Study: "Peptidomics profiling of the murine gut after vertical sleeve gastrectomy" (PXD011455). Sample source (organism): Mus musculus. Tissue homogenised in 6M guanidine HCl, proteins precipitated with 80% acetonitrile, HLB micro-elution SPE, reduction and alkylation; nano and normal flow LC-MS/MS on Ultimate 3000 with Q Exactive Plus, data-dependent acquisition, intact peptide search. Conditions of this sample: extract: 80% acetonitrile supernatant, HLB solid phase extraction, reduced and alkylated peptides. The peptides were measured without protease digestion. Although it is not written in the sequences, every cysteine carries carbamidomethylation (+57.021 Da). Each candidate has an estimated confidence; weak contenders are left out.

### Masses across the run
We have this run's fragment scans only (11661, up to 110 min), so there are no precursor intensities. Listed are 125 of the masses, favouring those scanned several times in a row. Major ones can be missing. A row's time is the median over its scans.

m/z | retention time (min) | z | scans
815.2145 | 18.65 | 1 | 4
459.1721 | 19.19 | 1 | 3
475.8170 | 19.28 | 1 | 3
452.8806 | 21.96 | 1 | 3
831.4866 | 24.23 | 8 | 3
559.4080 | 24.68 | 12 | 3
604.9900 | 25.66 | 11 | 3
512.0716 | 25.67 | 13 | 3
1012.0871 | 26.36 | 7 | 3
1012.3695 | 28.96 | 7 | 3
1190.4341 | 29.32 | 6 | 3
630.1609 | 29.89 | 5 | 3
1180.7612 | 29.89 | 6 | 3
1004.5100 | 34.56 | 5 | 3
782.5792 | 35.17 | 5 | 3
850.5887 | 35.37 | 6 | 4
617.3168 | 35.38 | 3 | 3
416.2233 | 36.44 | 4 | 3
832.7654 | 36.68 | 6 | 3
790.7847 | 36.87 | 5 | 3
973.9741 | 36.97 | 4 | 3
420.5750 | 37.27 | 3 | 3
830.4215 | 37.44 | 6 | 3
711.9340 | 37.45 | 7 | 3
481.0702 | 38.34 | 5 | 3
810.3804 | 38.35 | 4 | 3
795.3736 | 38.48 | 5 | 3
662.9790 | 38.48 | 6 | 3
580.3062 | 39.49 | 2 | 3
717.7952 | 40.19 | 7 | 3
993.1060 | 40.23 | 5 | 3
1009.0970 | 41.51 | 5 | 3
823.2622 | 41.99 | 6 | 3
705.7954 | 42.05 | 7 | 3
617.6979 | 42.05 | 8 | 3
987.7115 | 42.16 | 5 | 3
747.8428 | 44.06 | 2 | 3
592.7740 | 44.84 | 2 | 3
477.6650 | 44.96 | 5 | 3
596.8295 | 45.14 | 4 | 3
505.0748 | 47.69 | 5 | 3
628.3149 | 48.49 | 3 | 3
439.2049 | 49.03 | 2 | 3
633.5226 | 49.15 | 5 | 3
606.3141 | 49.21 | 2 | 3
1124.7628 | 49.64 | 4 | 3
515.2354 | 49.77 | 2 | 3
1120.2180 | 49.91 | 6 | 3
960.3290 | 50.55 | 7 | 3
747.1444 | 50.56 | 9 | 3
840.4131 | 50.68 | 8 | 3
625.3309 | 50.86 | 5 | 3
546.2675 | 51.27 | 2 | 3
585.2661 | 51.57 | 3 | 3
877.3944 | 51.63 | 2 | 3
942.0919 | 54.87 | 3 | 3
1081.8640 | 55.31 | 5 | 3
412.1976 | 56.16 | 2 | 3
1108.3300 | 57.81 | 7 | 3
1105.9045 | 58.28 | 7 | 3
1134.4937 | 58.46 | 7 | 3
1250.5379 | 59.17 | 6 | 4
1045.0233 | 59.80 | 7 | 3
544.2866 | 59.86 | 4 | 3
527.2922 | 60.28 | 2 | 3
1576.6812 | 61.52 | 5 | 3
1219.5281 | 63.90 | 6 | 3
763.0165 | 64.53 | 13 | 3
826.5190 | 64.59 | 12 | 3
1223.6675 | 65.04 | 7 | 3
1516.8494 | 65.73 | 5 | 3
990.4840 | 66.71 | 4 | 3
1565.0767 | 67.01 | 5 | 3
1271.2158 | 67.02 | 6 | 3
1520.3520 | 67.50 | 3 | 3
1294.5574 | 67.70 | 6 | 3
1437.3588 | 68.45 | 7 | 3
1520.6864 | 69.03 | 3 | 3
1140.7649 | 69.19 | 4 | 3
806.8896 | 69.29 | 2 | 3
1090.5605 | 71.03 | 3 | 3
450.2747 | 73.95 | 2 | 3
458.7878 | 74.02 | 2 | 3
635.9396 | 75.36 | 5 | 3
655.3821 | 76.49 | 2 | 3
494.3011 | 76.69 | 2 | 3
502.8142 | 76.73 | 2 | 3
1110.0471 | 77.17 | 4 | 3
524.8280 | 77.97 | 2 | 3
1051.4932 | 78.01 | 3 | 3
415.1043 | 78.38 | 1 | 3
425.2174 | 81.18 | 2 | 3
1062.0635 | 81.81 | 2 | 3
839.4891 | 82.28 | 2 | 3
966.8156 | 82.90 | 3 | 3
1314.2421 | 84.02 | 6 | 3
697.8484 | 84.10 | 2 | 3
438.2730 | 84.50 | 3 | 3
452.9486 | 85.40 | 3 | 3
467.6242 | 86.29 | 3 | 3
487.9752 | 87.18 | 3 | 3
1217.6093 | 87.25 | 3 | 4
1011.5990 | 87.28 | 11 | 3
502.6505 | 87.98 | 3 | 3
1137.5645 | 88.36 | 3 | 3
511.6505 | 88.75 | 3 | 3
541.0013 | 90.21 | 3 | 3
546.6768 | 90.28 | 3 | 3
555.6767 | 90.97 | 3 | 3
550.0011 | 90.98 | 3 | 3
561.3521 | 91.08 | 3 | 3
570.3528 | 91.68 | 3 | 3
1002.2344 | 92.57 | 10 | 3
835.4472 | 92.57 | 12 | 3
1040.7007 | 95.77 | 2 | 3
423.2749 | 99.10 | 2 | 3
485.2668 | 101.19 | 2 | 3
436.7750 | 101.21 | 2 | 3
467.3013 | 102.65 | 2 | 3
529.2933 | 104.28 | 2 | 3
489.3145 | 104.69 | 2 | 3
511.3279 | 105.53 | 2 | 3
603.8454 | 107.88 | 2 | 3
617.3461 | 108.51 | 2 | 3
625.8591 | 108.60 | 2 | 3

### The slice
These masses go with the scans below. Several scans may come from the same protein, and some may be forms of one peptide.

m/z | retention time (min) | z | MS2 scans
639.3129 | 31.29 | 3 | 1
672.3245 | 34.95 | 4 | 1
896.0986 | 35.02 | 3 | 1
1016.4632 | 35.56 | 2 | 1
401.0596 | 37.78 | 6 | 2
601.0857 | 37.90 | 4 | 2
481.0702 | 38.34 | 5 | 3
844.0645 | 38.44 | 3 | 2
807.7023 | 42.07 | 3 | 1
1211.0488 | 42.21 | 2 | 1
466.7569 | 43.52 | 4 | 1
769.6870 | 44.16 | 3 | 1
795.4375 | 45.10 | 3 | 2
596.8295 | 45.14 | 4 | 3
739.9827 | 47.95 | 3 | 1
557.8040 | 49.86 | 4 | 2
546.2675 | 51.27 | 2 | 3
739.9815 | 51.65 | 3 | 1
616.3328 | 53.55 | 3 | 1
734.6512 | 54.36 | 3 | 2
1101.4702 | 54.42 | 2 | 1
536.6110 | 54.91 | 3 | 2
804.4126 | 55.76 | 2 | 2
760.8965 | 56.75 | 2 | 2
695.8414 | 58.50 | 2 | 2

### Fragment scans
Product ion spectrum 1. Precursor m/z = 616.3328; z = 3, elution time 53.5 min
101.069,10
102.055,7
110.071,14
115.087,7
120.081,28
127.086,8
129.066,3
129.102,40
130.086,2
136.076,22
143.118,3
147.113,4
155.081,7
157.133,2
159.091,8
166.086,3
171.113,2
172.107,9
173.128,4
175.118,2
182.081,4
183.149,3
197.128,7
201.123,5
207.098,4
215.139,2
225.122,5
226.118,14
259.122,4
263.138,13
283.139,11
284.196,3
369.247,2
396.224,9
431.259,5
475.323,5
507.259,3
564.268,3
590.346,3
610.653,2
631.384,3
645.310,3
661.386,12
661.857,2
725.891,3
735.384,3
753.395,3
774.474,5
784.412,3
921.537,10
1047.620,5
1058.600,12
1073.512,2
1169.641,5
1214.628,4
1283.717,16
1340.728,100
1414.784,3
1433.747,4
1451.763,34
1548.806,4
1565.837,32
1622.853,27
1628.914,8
Best candidate: [Gln->pyro-Glu]-QLGPQGPQHFIADLSKK
Reliability: near certain
Annotated peaks: 1340.728 y12+ | 129.102 y1-H2O+ | 1451.763 y13-NH3+ | 1565.837 y14+ | 120.081 imm(F) | 1622.853 y15+ | 1283.717 y11+ | 226.118 internal PQ | 110.071 imm(H) | 1058.600 y9+ | 661.386 y6+ | 283.139 internal GPQ | 101.069 imm(Q) | 921.537 y8+ | 396.224 internal LGPQ | 127.086 internal GP-CO | 155.081 internal GP | 197.128 a2+ | 774.474 y7+ | 475.323 y4+ | 225.122 b2+ | 1169.641 y10-NH3+ | 201.123 internal LS | 1548.806 y14-NH3+ | 173.128 internal LS-CO | 147.113 y1+ | 564.268 b6+ | 507.259 b5+ | 645.310 internal PQGPQH | 590.346 y5+ | 143.118 internal LG-CO | 725.891 y13-H2O++ | 130.086 y1-NH3+ | 1073.512 b10+ | 171.113 internal LG | 610.653 p-NH3+++ | 661.857 y12-H2O++

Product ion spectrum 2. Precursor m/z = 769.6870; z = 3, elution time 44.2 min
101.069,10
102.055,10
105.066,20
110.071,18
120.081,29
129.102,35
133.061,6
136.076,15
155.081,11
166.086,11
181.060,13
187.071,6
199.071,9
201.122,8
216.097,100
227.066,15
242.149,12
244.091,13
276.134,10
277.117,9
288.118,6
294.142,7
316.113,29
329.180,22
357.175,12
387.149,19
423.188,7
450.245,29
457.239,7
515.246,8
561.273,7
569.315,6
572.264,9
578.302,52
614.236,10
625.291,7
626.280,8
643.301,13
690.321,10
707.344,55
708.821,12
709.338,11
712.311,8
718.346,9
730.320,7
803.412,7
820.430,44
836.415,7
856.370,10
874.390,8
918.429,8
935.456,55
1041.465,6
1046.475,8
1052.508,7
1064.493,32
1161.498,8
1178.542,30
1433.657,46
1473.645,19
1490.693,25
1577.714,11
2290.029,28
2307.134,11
Best candidate: SQLQDASSGPGTNEDLEQRQF
Reliability: near certain
Annotated peaks: 216.097 b2+ | 707.344 y5+ | 935.456 y7+ | 578.302 y4+ | 1433.657 y12+ | 820.430 y6+ | 1064.493 y8+ | 1178.542 y9+ | 450.245 y3+ | 120.081 imm(F) | 1490.693 y13+ | 329.180 b3+ | 1473.645 y13-NH3+ | 643.301 b6+ | 244.091 internal QD | 242.149 internal QL | 357.175 internal LQD | 708.821 y12-NH3++ | 166.086 y1+ | 155.081 internal GP | 1577.714 y14+ | 690.321 y5-NH3+ | 101.069 imm(Q) | 276.134 y2-H2O+ | 102.055 imm(E) | 614.236 internal PGTNED | 856.370 b9-H2O+ | 572.264 b5+ | 277.117 y2-NH3+ | 199.071 b2-NH3+ | 1046.475 y19++ | 626.280 b6-NH3+ | 874.390 b9+ | 918.429 y7-NH3+ | 1161.498 y9-NH3+ | 294.142 y2+ | 457.239 b4+ | 561.273 y4-NH3+ | 625.291 b6-H2O+ | 803.412 y6-NH3+ | 187.071 internal DA

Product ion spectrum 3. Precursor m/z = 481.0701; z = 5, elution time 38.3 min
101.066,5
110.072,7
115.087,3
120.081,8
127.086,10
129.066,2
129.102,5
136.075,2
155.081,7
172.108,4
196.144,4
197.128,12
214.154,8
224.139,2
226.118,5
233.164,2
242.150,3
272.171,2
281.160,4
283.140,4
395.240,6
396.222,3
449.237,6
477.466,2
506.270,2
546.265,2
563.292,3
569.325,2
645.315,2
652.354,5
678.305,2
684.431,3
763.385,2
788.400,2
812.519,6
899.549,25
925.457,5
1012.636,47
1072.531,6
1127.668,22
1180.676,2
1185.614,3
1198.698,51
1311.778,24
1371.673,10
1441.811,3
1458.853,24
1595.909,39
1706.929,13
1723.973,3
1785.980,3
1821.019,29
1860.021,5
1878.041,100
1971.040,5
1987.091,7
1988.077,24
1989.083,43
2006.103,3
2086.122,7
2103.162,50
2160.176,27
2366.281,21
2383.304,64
Best candidate: QLGPQGPQHFIADLSKKQRPR
Reliability: near certain
Annotated peaks: 1878.041 y16+ | 1198.698 y10+ | 2103.162 y18+ | 1012.636 y8+ | 1989.083 y17-NH3+ | 1595.909 y13+ | 1821.019 y15+ | 2160.176 y19+ | 899.549 y7+ | 1311.778 y11+ | 1988.077 y17-H2O+ | 1458.853 y12+ | 1127.668 y9+ | 1706.929 y14-NH3+ | 1371.673 b13-H2O+ | 127.086 internal GP-CO | 214.154 a2+ | 120.081 imm(F) | 110.072 imm(H) | 2086.122 y18-NH3+ | 155.081 internal GP | 812.519 y6+ | 1072.531 b10-H2O+ | 226.118 internal PQ | 1860.021 y16-H2O+ | 925.457 b9-H2O+ | 283.140 internal GPQ | 281.160 b3-H2O+ | 684.431 y5+ | 396.222 b4+ | 2006.103 y17+ | 242.150 b2+ | 1185.614 b11-H2O+ | 563.292 b6-H2O+ | 1723.973 y14+ | 506.270 b5-H2O+ | 224.139 b2-H2O+ | 477.466 p-H2O^5 | 788.400 b8-H2O+ | 272.171 y2+

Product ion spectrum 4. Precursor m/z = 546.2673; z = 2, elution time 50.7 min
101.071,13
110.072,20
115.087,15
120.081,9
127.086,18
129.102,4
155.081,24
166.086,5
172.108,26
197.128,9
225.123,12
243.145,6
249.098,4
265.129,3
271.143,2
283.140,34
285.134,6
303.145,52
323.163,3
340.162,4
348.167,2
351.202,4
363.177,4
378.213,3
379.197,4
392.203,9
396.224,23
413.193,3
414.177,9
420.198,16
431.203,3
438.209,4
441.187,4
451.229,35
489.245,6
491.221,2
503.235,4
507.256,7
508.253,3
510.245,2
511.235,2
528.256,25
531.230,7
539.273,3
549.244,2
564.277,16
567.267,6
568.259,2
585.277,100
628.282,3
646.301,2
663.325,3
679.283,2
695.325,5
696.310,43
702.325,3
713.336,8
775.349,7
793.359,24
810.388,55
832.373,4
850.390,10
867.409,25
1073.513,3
Against scan 1, this peptide measures about 755.46 Da lighter. Shared peaks include that scan's b2+, b5+ and b6+. Shifted by that mass: scan 1's y8+ to 166.086 (y1+ here), y9+ to 303.145 (y2+ here), y11+ to 528.256 (y4+ here), y12+ to 585.277 (y5+ here), y14+ to 810.388 (y7+ here).
Best candidate: [Gln->pyro-Glu]-QLGPQGPQHF
Reliability: near certain
Annotated peaks: 585.277 y5+ | 810.388 y7+ | 303.145 y2+ | 696.310 y6-NH3+ | 283.140 internal GPQ | 528.256 y4+ | 867.409 y8+ | 793.359 y7-NH3+ | 155.081 internal GP | 396.224 internal LGPQ | 110.072 imm(H) | 127.086 internal GP-CO | 420.198 internal GPQH | 564.277 b6+ | 101.071 imm(Q) | 225.123 b2+ | 850.390 y8-NH3+ | 197.128 a2+ | 414.177 y3-NH3+ | 120.081 imm(F) | 713.336 y6+ | 507.256 b5+ | 285.134 y2-H2O+ | 489.245 b5-H2O+ | 166.086 y1+ | 363.177 internal PQH | 379.197 b4+ | 351.202 a4+ | 340.162 internal GPQG | 431.203 y3+ | 508.253 internal PQGPQ | 413.193 y3-H2O+ | 510.245 y4-H2O+

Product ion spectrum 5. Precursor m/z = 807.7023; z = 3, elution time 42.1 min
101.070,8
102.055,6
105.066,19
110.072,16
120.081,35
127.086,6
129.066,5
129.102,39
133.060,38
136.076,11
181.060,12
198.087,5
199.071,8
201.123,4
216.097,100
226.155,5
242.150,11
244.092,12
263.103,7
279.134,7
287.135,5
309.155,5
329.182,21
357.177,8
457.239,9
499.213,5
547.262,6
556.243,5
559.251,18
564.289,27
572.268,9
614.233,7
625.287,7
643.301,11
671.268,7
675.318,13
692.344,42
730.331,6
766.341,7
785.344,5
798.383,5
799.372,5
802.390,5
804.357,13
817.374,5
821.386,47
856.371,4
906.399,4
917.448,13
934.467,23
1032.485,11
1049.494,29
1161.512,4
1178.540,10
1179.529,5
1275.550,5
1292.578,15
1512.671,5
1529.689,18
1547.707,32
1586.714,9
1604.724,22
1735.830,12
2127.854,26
Against scan 2, this peptide measures about 114.05 Da heavier. Recurring here: scan 2's b2+, b3+, b4+, b5+ and b6+. Moved by the same mass: that scan's y3+ to 564.289 (y4+ here), y4+ to 692.344 (y5+ here), y5+ to 821.386 (y6+ here), y6+ to 934.467 (y7+ here), y7+ to 1049.494 (y8+ here).
Best candidate: SQLQDASSGPGTNEDLEQRQFN
Reliability: near certain
Annotated peaks: 216.097 b2+ | 821.386 y6+ | 692.344 y5+ | 133.060 y1+ | 120.081 imm(F) | 1547.707 y13+ | 1049.494 y8+ | 564.289 y4+ | 934.467 y7+ | 1604.724 y14+ | 329.182 b3+ | 1529.689 y13-H2O+ | 1292.578 y10+ | 917.448 y7-NH3+ | 675.318 y5-NH3+ | 804.357 y6-NH3+ | 244.092 internal QD | 1032.485 y8-NH3+ | 643.301 b6+ | 242.150 internal QL | 1178.540 y9+ | 1586.714 y14-H2O+ | 457.239 b4+ | 572.268 b5+ | 199.071 b2-NH3+ | 357.177 internal LQD | 101.070 imm(Q) | 625.287 b6-H2O+ | 263.103 y2-NH3+ | 102.055 imm(E) | 730.331 b7+ | 547.262 y4-NH3+ | 499.213 internal PGTNE | 198.087 b2-H2O+ | 1275.550 y10-NH3+ | 817.374 b8+ | 856.371 b9-H2O+ | 1161.512 y9-NH3+

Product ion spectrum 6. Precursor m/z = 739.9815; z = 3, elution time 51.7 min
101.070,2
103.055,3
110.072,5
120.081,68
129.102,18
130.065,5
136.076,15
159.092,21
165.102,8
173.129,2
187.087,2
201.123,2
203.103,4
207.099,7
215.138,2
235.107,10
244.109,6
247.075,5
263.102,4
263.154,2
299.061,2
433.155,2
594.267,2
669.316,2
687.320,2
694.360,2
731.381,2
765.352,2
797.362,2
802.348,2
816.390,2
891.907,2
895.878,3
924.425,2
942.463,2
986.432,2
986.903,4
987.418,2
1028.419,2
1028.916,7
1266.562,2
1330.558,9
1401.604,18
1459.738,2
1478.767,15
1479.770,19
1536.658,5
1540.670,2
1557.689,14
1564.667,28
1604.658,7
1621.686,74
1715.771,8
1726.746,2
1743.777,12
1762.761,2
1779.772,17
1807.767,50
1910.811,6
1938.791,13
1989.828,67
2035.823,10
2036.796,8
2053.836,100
Best candidate: QRPRM[Oxidation]EEEEEAYGWMDF-[Amidated]
Reliability: very likely
Annotated peaks: 2053.836 b16+ | 1621.686 b13+ | 120.081 imm(F) | 1989.828 b16-CH4SO+ | 1807.767 b14+ | 1564.667 b12+ | 159.092 imm(W) | 1401.604 b11+ | 1779.772 a14+ | 136.076 imm(Y) | 1557.689 b13-CH4SO+ | 1938.791 b15+ | 1743.777 b14-CH4SO+ | 235.107 internal AY | 2035.823 b16-H2O+ | 1330.558 b10+ | 165.102 y1+ | 2036.796 b16-NH3+ | 1604.658 b13-NH3+ | 244.109 internal GW | 1910.811 a15+ | 247.075 internal MD | 895.878 b14-NH3++ | 101.070 a1+ | 1266.562 b10-CH4SO+ | 433.155 internal WMD | 802.348 b13-H2O++

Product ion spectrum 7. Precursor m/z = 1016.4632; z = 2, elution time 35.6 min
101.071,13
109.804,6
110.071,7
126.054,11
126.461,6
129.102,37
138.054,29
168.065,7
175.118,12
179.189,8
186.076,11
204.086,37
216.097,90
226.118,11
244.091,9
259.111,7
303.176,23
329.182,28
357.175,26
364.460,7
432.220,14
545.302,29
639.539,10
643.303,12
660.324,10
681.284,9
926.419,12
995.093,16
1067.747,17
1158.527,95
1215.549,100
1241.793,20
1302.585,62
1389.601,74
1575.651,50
Against scan 2, the neutral mass is about 275.13 Da lighter. The peaks in common include scan 2's b2+, b3+ and b6+. Moved by the same mass: scan 2's y3+ to 175.118 (y1+ here), y4+ to 303.176 (y2+ here), y5+ to 432.220 (y3+ here), y6+ to 545.302 (y4+ here), y7+ to 660.324 (y5+ here).
Best candidate: SQLQDASSGPGTNEDLEQR
Reliability: near certain
Annotated peaks: 1215.549 y11+ | 1158.527 y10+ | 216.097 b2+ | 1389.601 y13+ | 1302.585 y12+ | 545.302 y4+ | 329.182 b3+ | 357.175 internal LQD | 303.176 y2+ | 432.220 y3+ | 101.071 imm(Q) | 175.118 y1+ | 643.303 b6+ | 660.324 y5+ | 244.091 internal QD

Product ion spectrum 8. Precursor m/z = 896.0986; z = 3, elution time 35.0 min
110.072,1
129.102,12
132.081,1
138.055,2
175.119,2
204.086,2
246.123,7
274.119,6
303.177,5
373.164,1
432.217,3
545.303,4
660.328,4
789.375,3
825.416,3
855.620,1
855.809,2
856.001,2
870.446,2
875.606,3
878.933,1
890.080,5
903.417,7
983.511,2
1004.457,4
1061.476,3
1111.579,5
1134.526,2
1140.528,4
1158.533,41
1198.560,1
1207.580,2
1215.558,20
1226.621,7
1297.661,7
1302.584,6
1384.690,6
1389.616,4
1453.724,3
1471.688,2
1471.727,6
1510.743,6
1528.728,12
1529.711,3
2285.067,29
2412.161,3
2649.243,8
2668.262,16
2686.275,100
Against scan 7, the neutral mass is about 654.36 Da heavier. The peaks in common include that scan's y2+, y3+, y4+, y5+, y10+, y11+, y12+ and y13+. Shifted by that mass: that scan's b2+ to 870.446 (b7+ here), b6+ to 1297.661 (b11+ here).
Best candidate: SWKPRSQLQDASSGPGTNEDLEQR
Reliability: near certain
Annotated peaks: 2686.275 p+ | 1158.533 y10+ | 2285.067 y21+ | 1215.558 y11+ | 1528.728 b14+ | 246.123 a2+ | 903.417 y7+ | 1297.661 b11+ | 1226.621 b10+ | 1510.743 b14-H2O+ | 274.119 b2+ | 1471.727 b13+ | 1384.690 b12+ | 1302.584 y12+ | 1111.579 b9+ | 303.177 y2+ | 890.080 p-H2O+++ | 1389.616 y13+ | 1140.528 y10-H2O+ | 545.303 y4+ | 1004.457 y8+ | 660.328 y5+ | 1061.476 y9+ | 789.375 y6+ | 1453.724 b13-H2O+ | 432.217 y3+ | 175.119 y1+ | 870.446 b7+ | 1134.526 y21-NH3++ | 1198.560 y22-NH3++

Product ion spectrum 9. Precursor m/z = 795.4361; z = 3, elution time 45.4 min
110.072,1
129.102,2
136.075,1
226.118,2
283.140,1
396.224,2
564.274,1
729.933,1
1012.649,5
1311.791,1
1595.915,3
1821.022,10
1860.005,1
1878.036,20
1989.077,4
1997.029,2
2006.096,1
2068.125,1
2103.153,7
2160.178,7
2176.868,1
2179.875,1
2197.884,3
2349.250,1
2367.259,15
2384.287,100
Compared with scan 3, the neutral mass is about 17.03 Da lighter. Shared peaks include scan 3's y8+, y11+, y13+, y15+, y16+, y17+, y18+ and y19+.
Best candidate: [Gln->pyro-Glu]-QLGPQGPQHFIADLSKKQRPR
Reliability: very likely
Annotated peaks: 2384.287 p+ | 1878.036 y16+ | 1821.022 y15+ | 2160.178 y19+ | 2103.153 y18+ | 1012.649 y8+ | 1989.077 y17-NH3+ | 1595.915 y13+ | 396.224 internal LGPQ | 729.933 y12++ | 564.274 b6+ | 283.140 internal GPQ | 2006.096 y17+ | 1860.005 y16-H2O+ | 110.072 imm(H) | 1311.791 y11+

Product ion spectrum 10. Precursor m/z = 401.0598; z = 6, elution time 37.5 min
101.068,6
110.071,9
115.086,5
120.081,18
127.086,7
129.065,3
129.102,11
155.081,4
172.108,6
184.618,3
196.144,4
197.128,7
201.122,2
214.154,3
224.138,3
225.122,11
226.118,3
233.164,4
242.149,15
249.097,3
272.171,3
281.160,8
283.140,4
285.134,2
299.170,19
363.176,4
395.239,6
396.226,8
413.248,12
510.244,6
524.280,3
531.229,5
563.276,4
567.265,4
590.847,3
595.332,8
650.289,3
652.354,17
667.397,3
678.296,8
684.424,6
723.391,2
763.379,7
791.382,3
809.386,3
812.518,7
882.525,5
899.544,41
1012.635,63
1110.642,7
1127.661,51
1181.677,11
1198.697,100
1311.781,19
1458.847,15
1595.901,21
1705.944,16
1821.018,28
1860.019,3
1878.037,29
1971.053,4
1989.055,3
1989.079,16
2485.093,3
The same neutral mass as scan 3, in a different charge state. Shared peaks include that scan's y8+, y9+, y10+, y11+, y12+, y13+, y15+ and y16+.
Best candidate: QLGPQGPQHFIADLSKKQRPR
Reliability: near certain
Annotated peaks: 1198.697 y10+ | 1012.635 y8+ | 1127.661 y9+ | 899.544 y7+ | 1878.037 y16+ | 1821.018 y15+ | 1595.901 y13+ | 299.170 b3+ | 1311.781 y11+ | 120.081 imm(F) | 1705.944 y14-H2O+ | 1989.079 y17-NH3+ | 1458.847 y12+ | 242.149 b2+ | 1181.677 y10-NH3+ | 225.122 b2-NH3+ | 110.071 imm(H) | 281.160 b3-H2O+ | 396.226 b4+ | 812.518 y6+ | 127.086 internal GP-CO | 1110.642 y9-NH3+ | 510.244 internal PQHF | 684.424 y5+ | 882.525 y7-NH3+ | 363.176 internal PQH | 283.140 internal GPQ | 155.081 internal GP | 1860.019 y16-H2O+ | 214.154 a2+ | 524.280 b5+ | 590.847 y10-H2O++ | 667.397 y5-NH3+ | 272.171 y2+ | 226.118 internal PQ | 224.138 b2-H2O+ | 201.122 internal LS | 285.134 internal HF

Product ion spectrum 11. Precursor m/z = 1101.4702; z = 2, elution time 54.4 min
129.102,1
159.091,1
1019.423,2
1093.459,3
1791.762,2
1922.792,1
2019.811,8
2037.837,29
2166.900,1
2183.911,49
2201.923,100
Compared with scan 6, this peptide measures about 16.00 Da lighter. Moved by the same mass: scan 6's b14+ to 1791.762, b15+ to 1922.792, b16+ to 2037.837.
Best candidate: QRPRMEEEEEAYGWMDF-[Amidated]
Reliability: toss-up
Annotated peaks: 2037.837 b16+ | 2019.811 b16-H2O+ | 1791.762 b14+ | 1019.423 b16++ | 1922.792 b15+ | 159.091 imm(W)

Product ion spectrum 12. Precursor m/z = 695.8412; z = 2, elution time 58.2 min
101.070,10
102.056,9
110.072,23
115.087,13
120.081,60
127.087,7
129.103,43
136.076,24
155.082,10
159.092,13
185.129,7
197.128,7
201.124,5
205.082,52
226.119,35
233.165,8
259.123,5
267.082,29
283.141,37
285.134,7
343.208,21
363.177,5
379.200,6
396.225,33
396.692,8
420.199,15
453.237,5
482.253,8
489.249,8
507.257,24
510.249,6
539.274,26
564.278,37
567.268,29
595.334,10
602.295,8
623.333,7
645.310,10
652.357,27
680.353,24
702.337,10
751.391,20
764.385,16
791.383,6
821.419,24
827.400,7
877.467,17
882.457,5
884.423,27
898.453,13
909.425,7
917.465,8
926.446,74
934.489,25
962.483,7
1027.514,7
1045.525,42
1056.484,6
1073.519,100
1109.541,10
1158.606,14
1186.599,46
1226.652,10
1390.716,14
Relative to scan 4, the neutral mass is about 299.15 Da heavier. The peaks in common include that scan's b4+, b5+ and b6+. Shifted by that mass: scan 4's y2+ to 602.295 (y5+ here), y4+ to 827.400 (y7+ here), y5+ to 884.423 (y8+ here), y7+ to 1109.541 (y10+ here).
Best candidate: [Gln->pyro-Glu]-QLGPQGPQHFIAD
Reliability: near certain
Annotated peaks: 1073.519 b10+ | 926.446 b9+ | 120.081 imm(F) | 205.082 y2+ | 1186.599 b11+ | 1045.525 a10+ | 283.141 internal GPQ | 564.278 b6+ | 226.119 internal PQ | 396.225 internal LGPQ | 884.423 y8+ | 507.257 b5+ | 110.072 imm(H) | 420.199 internal GPQH | 1158.606 a11+ | 898.453 a9+ | 645.310 internal PQGPQH | 155.082 internal GP | 101.070 imm(Q) | 1109.541 y10+ | 602.295 y5+ | 489.249 b5-H2O+ | 185.129 internal IA | 623.333 internal PQHFI | 909.425 b9-NH3+ | 127.087 internal GP-CO | 827.400 y7+ | 285.134 internal HF | 197.128 a2+ | 510.249 internal PQHF | 1056.484 b10-NH3+ | 379.200 b4+ | 363.177 internal PQH

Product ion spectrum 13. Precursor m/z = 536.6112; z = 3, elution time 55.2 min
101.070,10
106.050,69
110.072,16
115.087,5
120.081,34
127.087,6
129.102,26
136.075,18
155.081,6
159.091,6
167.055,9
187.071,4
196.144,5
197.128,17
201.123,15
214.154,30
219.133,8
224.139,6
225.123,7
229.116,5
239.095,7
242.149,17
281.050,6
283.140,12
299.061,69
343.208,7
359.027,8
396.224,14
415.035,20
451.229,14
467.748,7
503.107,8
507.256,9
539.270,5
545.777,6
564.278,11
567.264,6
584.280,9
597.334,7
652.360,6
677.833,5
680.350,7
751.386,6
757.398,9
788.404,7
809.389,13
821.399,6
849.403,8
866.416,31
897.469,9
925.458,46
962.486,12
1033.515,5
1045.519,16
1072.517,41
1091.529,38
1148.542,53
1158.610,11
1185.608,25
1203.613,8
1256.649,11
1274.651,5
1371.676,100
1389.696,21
Relative to scan 3, this peptide measures about 793.50 Da lighter. Shared peaks include that scan's b2+ and b4+. Moved by the same mass: that scan's y7+ to 106.050 (y1+ here), y8+ to 219.133 (y2+ here).
Best candidate: QLGPQGPQHFIADLS
Reliability: near certain
Annotated peaks: 1371.676 b13-H2O+ | 106.050 y1+ | 925.458 b9-H2O+ | 1072.517 b10-H2O+ | 120.081 imm(F) | 214.154 a2+ | 1185.608 b11-H2O+ | 1389.696 b13+ | 242.149 b2+ | 110.072 imm(H) | 201.123 y2-H2O+ | 396.224 b4+ | 283.140 internal GPQ | 564.278 b6-NH3+ | 1256.649 b12-H2O+ | 101.070 a1+ | 507.256 b5-NH3+ | 219.133 y2+ | 1203.613 b11+ | 225.123 b2-NH3+ | 788.404 b8-H2O+ | 155.081 internal GP | 224.139 b2-H2O+ | 545.777 b10++ | 127.087 internal GP-CO | 1274.651 b12+ | 229.116 internal DL | 187.071 internal AD

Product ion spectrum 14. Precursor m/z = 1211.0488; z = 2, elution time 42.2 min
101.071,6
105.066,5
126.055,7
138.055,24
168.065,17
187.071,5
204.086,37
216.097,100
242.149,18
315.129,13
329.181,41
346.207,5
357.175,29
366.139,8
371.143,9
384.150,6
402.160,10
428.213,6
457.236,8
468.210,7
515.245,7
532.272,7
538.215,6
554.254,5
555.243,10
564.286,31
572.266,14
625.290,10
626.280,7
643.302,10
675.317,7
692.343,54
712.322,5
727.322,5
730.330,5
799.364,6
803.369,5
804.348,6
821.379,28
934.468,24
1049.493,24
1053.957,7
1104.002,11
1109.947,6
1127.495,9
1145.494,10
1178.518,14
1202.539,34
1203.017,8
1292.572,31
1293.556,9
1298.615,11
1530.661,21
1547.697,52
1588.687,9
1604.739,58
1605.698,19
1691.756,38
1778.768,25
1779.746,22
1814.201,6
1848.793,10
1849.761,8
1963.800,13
Same neutral mass as scan 5, in a different charge state and at about the same time. The peaks in common include scan 5's y5+, y6+, y7+, y8+, y9+, y10+, y13+ and y14+.
Best candidate: SQLQDASSGPGTNEDLEQRQFN
Reliability: near certain
Annotated peaks: 216.097 b2+ | 1604.739 y14+ | 692.343 y5+ | 1547.697 y13+ | 329.181 b3+ | 1691.756 y15+ | 1202.539 p-NH3++ | 564.286 y4+ | 1292.572 y10+ | 357.175 internal LQD | 821.379 y6+ | 1778.768 y16+ | 934.468 y7+ | 1049.493 y8+ | 1530.661 y13-NH3+ | 242.149 internal QL | 1178.518 y9+ | 572.266 b5+ | 315.129 internal QDA | 555.243 b5-NH3+ | 625.290 b6-H2O+ | 402.160 internal QDAS | 643.302 b6+ | 457.236 b4+ | 626.280 b6-NH3+ | 675.317 y5-NH3+ | 428.213 internal LQDA | 101.071 imm(Q) | 799.364 b8-H2O+ | 804.348 y6-NH3+ | 187.071 internal DA | 730.330 b7+ | 712.322 b7-H2O+ | 803.369 y6-H2O+ | 554.254 b5-H2O+

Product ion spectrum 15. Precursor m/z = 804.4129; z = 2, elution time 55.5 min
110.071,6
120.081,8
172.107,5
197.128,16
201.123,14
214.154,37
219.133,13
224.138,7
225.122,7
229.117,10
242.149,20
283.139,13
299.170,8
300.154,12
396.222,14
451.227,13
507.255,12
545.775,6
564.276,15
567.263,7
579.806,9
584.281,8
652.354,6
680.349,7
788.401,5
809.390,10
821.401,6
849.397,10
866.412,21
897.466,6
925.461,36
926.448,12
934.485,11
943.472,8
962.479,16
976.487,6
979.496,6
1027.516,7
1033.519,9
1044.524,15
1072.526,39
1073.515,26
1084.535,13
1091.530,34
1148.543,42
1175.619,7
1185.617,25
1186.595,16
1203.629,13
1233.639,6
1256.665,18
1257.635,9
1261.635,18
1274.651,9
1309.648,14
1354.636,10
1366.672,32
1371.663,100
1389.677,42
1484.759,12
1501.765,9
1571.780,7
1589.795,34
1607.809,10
Same neutral mass as scan 13, in a different charge state and at about the same time. Recurring here: that scan's b2+, b4+, b10++, b11+, b12+, b13+ and y2+.
Best candidate: QLGPQGPQHFIADLS
Reliability: near certain
Annotated peaks: 1371.663 b13-H2O+ | 1389.677 b13+ | 1072.526 b10-H2O+ | 214.154 a2+ | 925.461 b9-H2O+ | 1366.672 y13+ | 1073.515 b10-NH3+ | 1185.617 b11-H2O+ | 242.149 b2+ | 1186.595 b11-NH3+ | 564.276 b6-NH3+ | 1309.648 y12+ | 201.123 y2-H2O+ | 396.222 b4+ | 219.133 y2+ | 1203.629 b11+ | 1084.535 y10+ | 283.139 internal GPQ | 926.448 b9-NH3+ | 300.154 internal IAD | 1484.759 b14-H2O+ | 507.255 b5-NH3+ | 1607.809 p+ | 229.117 internal DL | 1274.651 b12+ | 1257.635 b12-NH3+ | 299.170 b3+ | 120.081 imm(F) | 943.472 b9+ | 1027.516 y9+ | 225.122 b2-NH3+ | 1175.619 a11+ | 224.138 b2-H2O+ | 545.775 b10++ | 110.071 imm(H) | 788.401 b8-H2O+

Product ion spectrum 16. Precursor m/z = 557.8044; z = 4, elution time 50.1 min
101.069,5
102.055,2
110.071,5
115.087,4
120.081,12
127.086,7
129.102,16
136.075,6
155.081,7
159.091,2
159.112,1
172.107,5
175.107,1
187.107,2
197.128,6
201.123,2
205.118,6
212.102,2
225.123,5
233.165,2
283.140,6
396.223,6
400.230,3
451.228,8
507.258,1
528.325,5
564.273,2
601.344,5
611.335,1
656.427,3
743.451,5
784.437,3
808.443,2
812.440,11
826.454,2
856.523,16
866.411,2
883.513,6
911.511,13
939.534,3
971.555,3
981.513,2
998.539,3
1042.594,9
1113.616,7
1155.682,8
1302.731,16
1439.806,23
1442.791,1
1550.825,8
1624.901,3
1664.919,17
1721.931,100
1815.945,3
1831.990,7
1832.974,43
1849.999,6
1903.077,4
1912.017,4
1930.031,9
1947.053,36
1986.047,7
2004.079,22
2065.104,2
Compared with scan 9, this peptide measures about 156.10 Da lighter. Recurring here: scan 9's b6+. Moved by the same mass: that scan's y11+ to 1155.682 (y10+ here), y13+ to 1439.806 (y12+ here), y15+ to 1664.919 (y14+ here), y16+ to 1721.931 (y15+ here), y17+ to 1849.999 (y16+ here).
Best candidate: [Gln->pyro-Glu]-QLGPQGPQHFIADLSKKQRP
Reliability: near certain
Annotated peaks: 1721.931 y15+ | 1832.974 y16-NH3+ | 1947.053 y17+ | 1439.806 y12+ | 2004.079 y18+ | 1664.919 y14+ | 1302.731 y11+ | 856.523 y7+ | 120.081 imm(F) | 1042.594 y9+ | 1930.031 y17-NH3+ | 1550.825 y13-NH3+ | 1155.682 y10+ | 127.086 internal GP-CO | 1831.990 y16-H2O+ | 1986.047 y18-H2O+ | 155.081 internal GP | 283.140 internal GPQ | 396.223 internal LGPQ | 1849.999 y16+ | 197.128 a2+ | 110.071 imm(H) | 101.069 imm(Q) | 528.325 y4+ | 743.451 y6+ | 225.123 b2+ | 656.427 y5+ | 971.555 y8+ | 400.230 y3+ | 784.437 y13++ | 564.273 b6+ | 201.123 internal LS | 507.258 b5+

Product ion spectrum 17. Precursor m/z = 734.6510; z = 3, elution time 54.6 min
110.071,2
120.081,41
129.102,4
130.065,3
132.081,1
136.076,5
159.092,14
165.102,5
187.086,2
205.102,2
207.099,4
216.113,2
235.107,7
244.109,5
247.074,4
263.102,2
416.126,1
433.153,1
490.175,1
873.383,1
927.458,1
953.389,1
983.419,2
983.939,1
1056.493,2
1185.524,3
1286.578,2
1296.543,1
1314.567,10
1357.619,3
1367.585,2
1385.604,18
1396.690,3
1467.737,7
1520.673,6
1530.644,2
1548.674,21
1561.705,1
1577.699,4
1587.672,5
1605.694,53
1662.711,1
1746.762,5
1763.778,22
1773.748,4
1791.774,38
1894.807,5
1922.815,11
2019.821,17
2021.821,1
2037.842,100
Against scan 6, this peptide measures about 15.99 Da lighter. Shared peaks include scan 6's y1+. Shifted by that mass: scan 6's b10+ to 1314.567, b11+ to 1385.604, b12+ to 1548.674, b13+ to 1605.694, b14+ to 1791.774.
Best candidate: QRPRMEEEEEAYGWMDF-[Amidated]
Reliability: near certain
Annotated peaks: 2037.842 b16+ | 1605.694 b13+ | 120.081 imm(F) | 1791.774 b14+ | 1763.778 a14+ | 1548.674 b12+ | 1385.604 b11+ | 2019.821 b16-H2O+ | 159.092 imm(W) | 1922.815 b15+ | 1314.567 b10+ | 235.107 internal AY | 1520.673 a12+ | 136.076 imm(Y) | 165.102 y1+ | 244.109 internal GW | 1587.672 b13-H2O+ | 1773.748 b14-H2O+ | 247.074 internal MD | 1577.699 a13+ | 1357.619 a11+ | 1185.524 b9+ | 216.113 internal GW-CO | 1286.578 a10+ | 1056.493 b8+ | 433.153 internal WMD | 490.175 internal GWMD

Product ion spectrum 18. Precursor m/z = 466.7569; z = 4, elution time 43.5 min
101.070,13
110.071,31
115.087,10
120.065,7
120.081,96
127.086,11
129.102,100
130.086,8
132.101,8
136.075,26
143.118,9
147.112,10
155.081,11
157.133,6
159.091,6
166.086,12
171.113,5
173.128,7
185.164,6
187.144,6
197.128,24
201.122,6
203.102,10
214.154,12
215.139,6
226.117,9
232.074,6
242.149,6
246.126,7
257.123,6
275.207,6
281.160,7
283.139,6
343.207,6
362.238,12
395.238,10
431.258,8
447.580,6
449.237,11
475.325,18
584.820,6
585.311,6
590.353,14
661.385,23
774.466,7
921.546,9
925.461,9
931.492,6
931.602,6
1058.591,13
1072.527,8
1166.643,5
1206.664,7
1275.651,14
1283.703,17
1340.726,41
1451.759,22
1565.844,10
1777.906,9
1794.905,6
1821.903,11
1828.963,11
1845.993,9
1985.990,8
Against scan 1, this peptide measures about 17.02 Da heavier. Recurring here: that scan's y5+, y6+, y7+, y8+, y9+, y11+, y12+ and y14+. Shifted by that mass: scan 1's b2+ to 242.149.
Best candidate: QLGPQGPQHFIADLSKK
Reliability: near certain
Annotated peaks: 129.102 y1-H2O+ | 120.081 imm(F) | 1340.726 y12+ | 110.071 imm(H) | 661.385 y6+ | 1451.759 y13-NH3+ | 475.325 y4+ | 1283.703 y11+ | 590.353 y5+ | 101.070 a1+ | 1058.591 y9+ | 214.154 a2+ | 362.238 y3+ | 127.086 internal GP-CO | 155.081 internal GP | 147.112 y1+ | 1565.844 y14+ | 925.461 b9-H2O+ | 921.546 y8+ | 226.117 internal PQ | 143.118 internal LG-CO | 130.086 y1-NH3+ | 1072.527 b10-H2O+ | 281.160 b3-H2O+ | 774.466 y7+ | 173.128 internal LS-CO | 447.580 y12+++ | 283.139 internal GPQ | 584.820 y10-H2O++ | 275.207 y2+ | 201.122 internal LS | 585.311 y10-NH3++ | 242.149 b2+ | 171.113 internal LG

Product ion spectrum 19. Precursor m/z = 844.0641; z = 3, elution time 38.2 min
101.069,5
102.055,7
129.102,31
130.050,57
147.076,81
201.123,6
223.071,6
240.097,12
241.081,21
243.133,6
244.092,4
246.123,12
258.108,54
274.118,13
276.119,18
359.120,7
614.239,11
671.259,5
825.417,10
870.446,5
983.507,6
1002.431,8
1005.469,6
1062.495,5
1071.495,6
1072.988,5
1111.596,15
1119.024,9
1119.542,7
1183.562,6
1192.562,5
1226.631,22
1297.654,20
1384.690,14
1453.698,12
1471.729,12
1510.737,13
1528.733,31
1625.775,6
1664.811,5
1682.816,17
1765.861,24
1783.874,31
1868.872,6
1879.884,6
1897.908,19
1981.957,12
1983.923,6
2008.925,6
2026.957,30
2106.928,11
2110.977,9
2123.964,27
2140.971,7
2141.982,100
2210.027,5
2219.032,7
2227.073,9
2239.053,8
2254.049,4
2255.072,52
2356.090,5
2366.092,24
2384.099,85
Compared with scan 8, the neutral mass is about 156.10 Da lighter. Shared peaks include scan 8's b2+, b7+, b9+, b10+, b11+, b12+, b13+ and b14+. Shifted by that mass: that scan's y2+ to 147.076 (y1+ here), y3+ to 276.119 (y2+ here), y10+ to 1002.431 (y9+ here).
Best candidate: SWKPRSQLQDASSGPGTNEDLEQ
Reliability: near certain
Annotated peaks: 2141.982 b20+ | 2384.099 b22+ | 147.076 y1+ | 130.050 y1-NH3+ | 258.108 y2-H2O+ | 2255.072 b21+ | 1783.874 b17+ | 1528.733 b14+ | 2026.957 b19+ | 2123.964 b20-H2O+ | 2366.092 b22-H2O+ | 1765.861 b17-H2O+ | 1226.631 b10+ | 1297.654 b11+ | 1897.908 b18+ | 276.119 y2+ | 1682.816 b16+ | 1111.596 b9+ | 1384.690 b12+ | 274.118 b2+ | 1510.737 b14-H2O+ | 1471.729 b13+ | 1453.698 b13-H2O+ | 246.123 a2+ | 614.239 internal PGTNED | 2227.073 a21+ | 1119.024 b21-H2O++ | 2110.977 y20-H2O+ | 1002.431 y9+ | 2239.053 y21-H2O+ | 102.055 imm(E) | 359.120 internal NED | 1879.884 b18-H2O+ | 1071.495 b20++ | 243.133 internal LE | 1183.562 b22-H2O++ | 1005.469 b19-NH3++ | 2008.925 b19-H2O+ | 1625.775 b15+ | 1664.811 b16-H2O+ | 1062.495 b20-H2O++ | 1192.562 b22++ | 870.446 b7+ | 244.092 internal QD

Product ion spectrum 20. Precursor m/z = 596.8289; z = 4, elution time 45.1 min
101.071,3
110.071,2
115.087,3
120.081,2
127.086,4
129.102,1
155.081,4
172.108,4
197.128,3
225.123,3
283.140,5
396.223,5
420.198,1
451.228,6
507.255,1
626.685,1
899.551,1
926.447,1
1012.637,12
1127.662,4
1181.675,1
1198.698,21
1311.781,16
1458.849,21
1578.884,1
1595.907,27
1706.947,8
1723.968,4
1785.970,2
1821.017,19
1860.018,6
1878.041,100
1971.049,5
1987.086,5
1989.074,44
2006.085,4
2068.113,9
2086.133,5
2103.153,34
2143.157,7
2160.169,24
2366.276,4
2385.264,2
Same neutral mass as scan 9, in a different charge state and at about the same time. Shared peaks include that scan's y8+, y11+, y13+, y15+, y16+, y17+, y18+ and y19+.
Best candidate: [Gln->pyro-Glu]-QLGPQGPQHFIADLSKKQRPR
Reliability: near certain
Annotated peaks: 1878.041 y16+ | 1989.074 y17-NH3+ | 2103.153 y18+ | 1595.907 y13+ | 2160.169 y19+ | 1458.849 y12+ | 1198.698 y10+ | 1821.017 y15+ | 1311.781 y11+ | 1012.637 y8+ | 1706.947 y14-NH3+ | 2143.157 y19-NH3+ | 1860.018 y16-H2O+ | 283.140 internal GPQ | 396.223 internal LGPQ | 2086.133 y18-NH3+ | 127.086 internal GP-CO | 1723.968 y14+ | 155.081 internal GP | 1127.662 y9+ | 2006.085 y17+ | 197.128 a2+ | 225.123 b2+ | 101.071 imm(Q) | 110.071 imm(H) | 120.081 imm(F) | 507.255 b5+ | 626.685 y16+++ | 1578.884 y13-NH3+ | 420.198 internal GPQH | 899.551 y7+ | 1181.675 y10-NH3+ | 926.447 b9+

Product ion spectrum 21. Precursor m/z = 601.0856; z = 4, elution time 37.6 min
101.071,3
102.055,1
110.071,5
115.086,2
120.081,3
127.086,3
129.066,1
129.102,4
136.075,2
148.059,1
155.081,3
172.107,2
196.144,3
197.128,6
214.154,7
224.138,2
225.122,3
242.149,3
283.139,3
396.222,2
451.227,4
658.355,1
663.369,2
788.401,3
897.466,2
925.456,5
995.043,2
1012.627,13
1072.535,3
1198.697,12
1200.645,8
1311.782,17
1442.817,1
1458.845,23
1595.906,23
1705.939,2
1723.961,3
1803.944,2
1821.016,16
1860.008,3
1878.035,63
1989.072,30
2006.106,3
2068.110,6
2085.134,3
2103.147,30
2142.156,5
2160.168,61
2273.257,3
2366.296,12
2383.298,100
Same neutral mass as scan 3, at another charge. The peaks in common include that scan's y12+, y13+, y14+, y15+, y16+, y17+, y18+ and y19+.
Best candidate: QLGPQGPQHFIADLSKKQRPR
Reliability: near certain
Annotated peaks: 1878.035 y16+ | 2160.168 y19+ | 2103.147 y18+ | 1989.072 y17-NH3+ | 1458.845 y12+ | 1595.906 y13+ | 1311.782 y11+ | 1821.016 y15+ | 1012.627 y8+ | 1198.697 y10+ | 214.154 a2+ | 2142.156 y19-H2O+ | 110.071 imm(H) | 925.456 b9-H2O+ | 788.401 b8-H2O+ | 101.071 a1+ | 283.139 internal GPQ | 120.081 imm(F) | 127.086 internal GP-CO | 242.149 b2+ | 155.081 internal GP | 2006.106 y17+ | 1072.535 b10-H2O+ | 2273.257 y20+ | 225.122 b2-NH3+ | 2085.134 y18-H2O+ | 1723.961 y14+ | 396.222 b4+ | 1705.939 y14-H2O+ | 995.043 y17-NH3++ | 224.138 b2-H2O+

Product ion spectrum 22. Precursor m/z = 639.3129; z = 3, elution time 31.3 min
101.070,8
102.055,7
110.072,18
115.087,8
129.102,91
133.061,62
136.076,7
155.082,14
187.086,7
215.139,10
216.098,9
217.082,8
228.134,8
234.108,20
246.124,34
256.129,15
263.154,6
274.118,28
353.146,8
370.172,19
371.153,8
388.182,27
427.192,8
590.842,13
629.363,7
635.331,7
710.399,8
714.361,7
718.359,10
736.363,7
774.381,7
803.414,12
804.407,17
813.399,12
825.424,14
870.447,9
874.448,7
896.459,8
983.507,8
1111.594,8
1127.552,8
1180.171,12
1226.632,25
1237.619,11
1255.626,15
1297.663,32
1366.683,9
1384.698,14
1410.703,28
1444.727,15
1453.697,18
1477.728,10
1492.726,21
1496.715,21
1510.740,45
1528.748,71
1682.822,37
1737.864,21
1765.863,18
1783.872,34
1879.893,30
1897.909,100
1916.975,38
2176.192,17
Compared with scan 19, the neutral mass is about 614.25 Da lighter. Recurring here: that scan's b2+, b9+, b10+, b11+, b12+, b14+, b16+ and b17+. Moved by the same mass: scan 19's y9+ to 388.182 (y4+ here).
Best candidate: SWKPRSQLQDASSGPGTN
Reliability: near certain
Annotated peaks: 1528.748 b14+ | 133.061 y1+ | 1510.740 b14-H2O+ | 1682.822 b16+ | 246.124 a2+ | 1783.872 b17+ | 1297.663 b11+ | 274.118 b2+ | 388.182 y4+ | 1226.632 b10+ | 1496.715 y15-H2O+ | 234.108 y2+ | 370.172 y4-H2O+ | 1765.863 b17-H2O+ | 804.407 b15-H2O++ | 256.129 internal PGT | 155.082 internal GP | 1384.698 b12+ | 813.399 b15++ | 1366.683 b12-H2O+ | 216.098 y2-H2O+ | 371.153 y4-NH3+ | 101.070 imm(Q) | 427.192 y5-H2O+ | 1111.594 b9+ | 217.082 y2-NH3+ | 736.363 b13++

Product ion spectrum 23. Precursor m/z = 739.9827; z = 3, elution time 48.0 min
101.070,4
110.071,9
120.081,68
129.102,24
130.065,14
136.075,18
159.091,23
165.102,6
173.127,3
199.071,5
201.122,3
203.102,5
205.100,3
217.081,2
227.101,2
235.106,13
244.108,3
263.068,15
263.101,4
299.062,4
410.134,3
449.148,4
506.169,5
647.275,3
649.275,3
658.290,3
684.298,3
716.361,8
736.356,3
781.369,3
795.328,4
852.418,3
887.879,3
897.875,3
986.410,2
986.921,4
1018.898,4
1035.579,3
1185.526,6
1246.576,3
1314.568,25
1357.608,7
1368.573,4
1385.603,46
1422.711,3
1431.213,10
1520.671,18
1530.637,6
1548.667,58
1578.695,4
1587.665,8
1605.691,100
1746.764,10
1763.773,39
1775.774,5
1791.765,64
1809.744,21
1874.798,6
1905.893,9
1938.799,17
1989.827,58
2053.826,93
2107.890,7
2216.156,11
The same precursor as scan 6, but 4 min earlier. A modification may sit on another residue here, which would move the fragments between the two sites. Recurring here: that scan's b15+, b16+ and y1+.
Best candidate: QRPRMEEEEEAYGWM[Oxidation]DF-[Amidated]
Reliability: near certain
Annotated peaks: 1605.691 b13+ | 2053.826 b16+ | 120.081 imm(F) | 1791.765 b14+ | 1989.827 b16-CH4SO+ | 1548.667 b12+ | 1385.603 b11+ | 1763.773 a14+ | 1314.568 b10+ | 159.091 imm(W) | 1520.671 a12+ | 136.075 imm(Y) | 1938.799 b15+ | 263.068 internal M[Oxidation]D | 235.106 internal AY | 1587.665 b13-H2O+ | 1357.608 a11+ | 1185.526 b9+ | 165.102 y1+ | 1874.798 b15-CH4SO+ | 506.169 internal GWM[Oxidation]D | 1368.573 b11-NH3+ | 449.148 internal WM[Oxidation]D | 1018.898 b16-NH3++ | 101.070 a1+ | 887.879 b14-NH3++ | 649.275 b10-NH3++ | 244.108 internal GW | 781.369 b6-NH3+ | 684.298 b11-H2O++

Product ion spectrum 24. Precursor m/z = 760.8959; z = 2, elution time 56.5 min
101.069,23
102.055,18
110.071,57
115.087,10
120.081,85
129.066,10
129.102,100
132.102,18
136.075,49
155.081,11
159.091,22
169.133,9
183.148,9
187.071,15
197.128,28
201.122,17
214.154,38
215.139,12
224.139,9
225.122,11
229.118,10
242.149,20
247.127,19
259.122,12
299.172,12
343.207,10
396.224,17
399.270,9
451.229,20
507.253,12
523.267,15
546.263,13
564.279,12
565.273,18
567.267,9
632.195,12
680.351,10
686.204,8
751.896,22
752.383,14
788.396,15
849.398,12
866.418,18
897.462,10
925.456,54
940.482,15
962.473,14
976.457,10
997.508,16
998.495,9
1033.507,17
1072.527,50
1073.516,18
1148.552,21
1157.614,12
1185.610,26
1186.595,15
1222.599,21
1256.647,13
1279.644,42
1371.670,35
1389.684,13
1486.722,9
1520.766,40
Relative to scan 15, the neutral mass is about 87.03 Da lighter. Shared peaks include scan 15's b2+, b3+, b4+ and b13+. Shifted by that mass: that scan's y2+ to 132.102 (y1+ here), y9+ to 940.482 (y8+ here), y10+ to 997.508 (y9+ here), y12+ to 1222.599 (y11+ here), y13+ to 1279.644 (y12+ here).
Best candidate: QLGPQGPQHFIADL
Reliability: near certain
Annotated peaks: 120.081 imm(F) | 110.071 imm(H) | 925.456 b9-H2O+ | 1072.527 b10-H2O+ | 1279.644 y12+ | 214.154 a2+ | 1371.670 b13-H2O+ | 1185.610 b11-H2O+ | 101.069 a1+ | 751.896 p-H2O++ | 1222.599 y11+ | 242.149 b2+ | 247.127 y2+ | 1073.516 b10-NH3+ | 132.102 y1+ | 396.224 b4+ | 997.508 y9+ | 187.071 internal AD | 940.482 y8+ | 788.396 b8-H2O+ | 1186.595 b11-NH3+ | 752.383 p-NH3++ | 1389.684 b13+ | 1256.647 b12-H2O+ | 299.172 b3+ | 564.279 b6-NH3+ | 507.253 b5-NH3+ | 225.122 b2-NH3+ | 155.081 internal GP | 229.118 y2-H2O+ | 224.139 b2-H2O+

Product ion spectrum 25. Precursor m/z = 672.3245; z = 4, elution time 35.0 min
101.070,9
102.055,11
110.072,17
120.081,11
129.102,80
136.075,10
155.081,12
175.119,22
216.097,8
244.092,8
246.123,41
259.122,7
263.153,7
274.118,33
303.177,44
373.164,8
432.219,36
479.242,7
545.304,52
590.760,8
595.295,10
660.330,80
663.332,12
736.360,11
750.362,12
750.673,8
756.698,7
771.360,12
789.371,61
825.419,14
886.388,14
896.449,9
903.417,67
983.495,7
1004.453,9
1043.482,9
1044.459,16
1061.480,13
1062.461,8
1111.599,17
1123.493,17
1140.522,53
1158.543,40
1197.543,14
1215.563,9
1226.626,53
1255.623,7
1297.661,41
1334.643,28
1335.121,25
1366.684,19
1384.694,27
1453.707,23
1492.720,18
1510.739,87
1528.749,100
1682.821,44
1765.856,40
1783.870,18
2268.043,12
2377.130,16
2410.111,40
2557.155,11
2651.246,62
Same neutral mass as scan 8, in a different charge state and at about the same time. Recurring here: scan 8's y4+, y5+, y6+, y7+, y8+, y9+, y10+ and y11+.
Best candidate: SWKPRSQLQDASSGPGTNEDLEQR
Reliability: near certain
Annotated peaks: 1528.749 b14+ | 1510.739 b14-H2O+ | 660.330 y5+ | 903.417 y7+ | 789.371 y6+ | 1226.626 b10+ | 1140.522 y10-H2O+ | 545.304 y4+ | 303.177 y2+ | 1682.821 b16+ | 246.123 a2+ | 1297.661 b11+ | 1158.543 y10+ | 1765.856 b17-H2O+ | 432.219 y3+ | 274.118 b2+ | 1384.694 b12+ | 1453.707 b13-H2O+ | 175.119 y1+ | 1366.684 b12-H2O+ | 1783.870 b17+ | 1111.599 b9+ | 1044.459 y9-NH3+ | 886.388 y7-NH3+ | 1197.543 y11-H2O+ | 1061.480 y9+ | 771.360 y6-H2O+ | 2268.043 y21-NH3+ | 155.081 internal GP | 736.360 b13++ | 102.055 imm(E) | 595.295 b17+++ | 1004.453 y8+ | 1215.563 y11+ | 1043.482 y9-H2O+ | 101.070 imm(Q) | 216.097 internal SQ | 244.092 internal QD

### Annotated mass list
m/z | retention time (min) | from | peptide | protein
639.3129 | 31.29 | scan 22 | SWKPRSQLQDASSGPGTN | Gast
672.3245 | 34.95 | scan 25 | SWKPRSQLQDASSGPGTNEDLEQR | Gast
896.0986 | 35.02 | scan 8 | SWKPRSQLQDASSGPGTNEDLEQR | Gast
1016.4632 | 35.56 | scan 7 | SQLQDASSGPGTNEDLEQR | Gast
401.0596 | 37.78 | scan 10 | QLGPQGPQHFIADLSKKQRPR | Gast
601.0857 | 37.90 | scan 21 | QLGPQGPQHFIADLSKKQRPR | Gast
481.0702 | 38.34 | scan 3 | QLGPQGPQHFIADLSKKQRPR | Gast
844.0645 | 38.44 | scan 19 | SWKPRSQLQDASSGPGTNEDLEQ | Gast
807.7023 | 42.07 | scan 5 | SQLQDASSGPGTNEDLEQRQFN | Gast
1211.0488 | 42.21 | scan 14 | SQLQDASSGPGTNEDLEQRQFN | Gast
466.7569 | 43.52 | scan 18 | QLGPQGPQHFIADLSKK | Gast
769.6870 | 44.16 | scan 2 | SQLQDASSGPGTNEDLEQRQF | Gast
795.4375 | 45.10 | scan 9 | [Gln->pyro-Glu]-QLGPQGPQHFIADLSKKQRPR | Gast
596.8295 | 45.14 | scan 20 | [Gln->pyro-Glu]-QLGPQGPQHFIADLSKKQRPR | Gast
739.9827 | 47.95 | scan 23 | QRPRMEEEEEAYGWM[Oxidation]DF-[Amidated] | Gast
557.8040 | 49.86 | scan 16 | [Gln->pyro-Glu]-QLGPQGPQHFIADLSKKQRP | Gast
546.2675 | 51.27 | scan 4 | [Gln->pyro-Glu]-QLGPQGPQHF | Gast
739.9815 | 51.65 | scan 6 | QRPRM[Oxidation]EEEEEAYGWMDF-[Amidated] | Gast
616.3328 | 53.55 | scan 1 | [Gln->pyro-Glu]-QLGPQGPQHFIADLSKK | Gast
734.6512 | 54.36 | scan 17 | QRPRMEEEEEAYGWMDF-[Amidated] | Gast
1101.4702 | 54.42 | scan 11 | QRPRMEEEEEAYGWMDF-[Amidated] (uncertain) | Gast, if the peptide is right
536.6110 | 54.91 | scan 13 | QLGPQGPQHFIADLS | Gast
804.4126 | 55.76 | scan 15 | QLGPQGPQHFIADLS | Gast
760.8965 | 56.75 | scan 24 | QLGPQGPQHFIADL | Gast
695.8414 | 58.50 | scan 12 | [Gln->pyro-Glu]-QLGPQGPQHFIAD | Gast

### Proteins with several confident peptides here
- Scans 1, 2, 3, 4, 5, 6, 7, 8, 9, 10, 12, 13, 14, 15, 16, 17, 18, 19, 20, 21, 22, 23, 24 and 25: 14 peptides of Gastrin (Gast, P48757). These scans cover residues 22-48 and 59-92 of its 101 residues. Scan 11 may belong here too.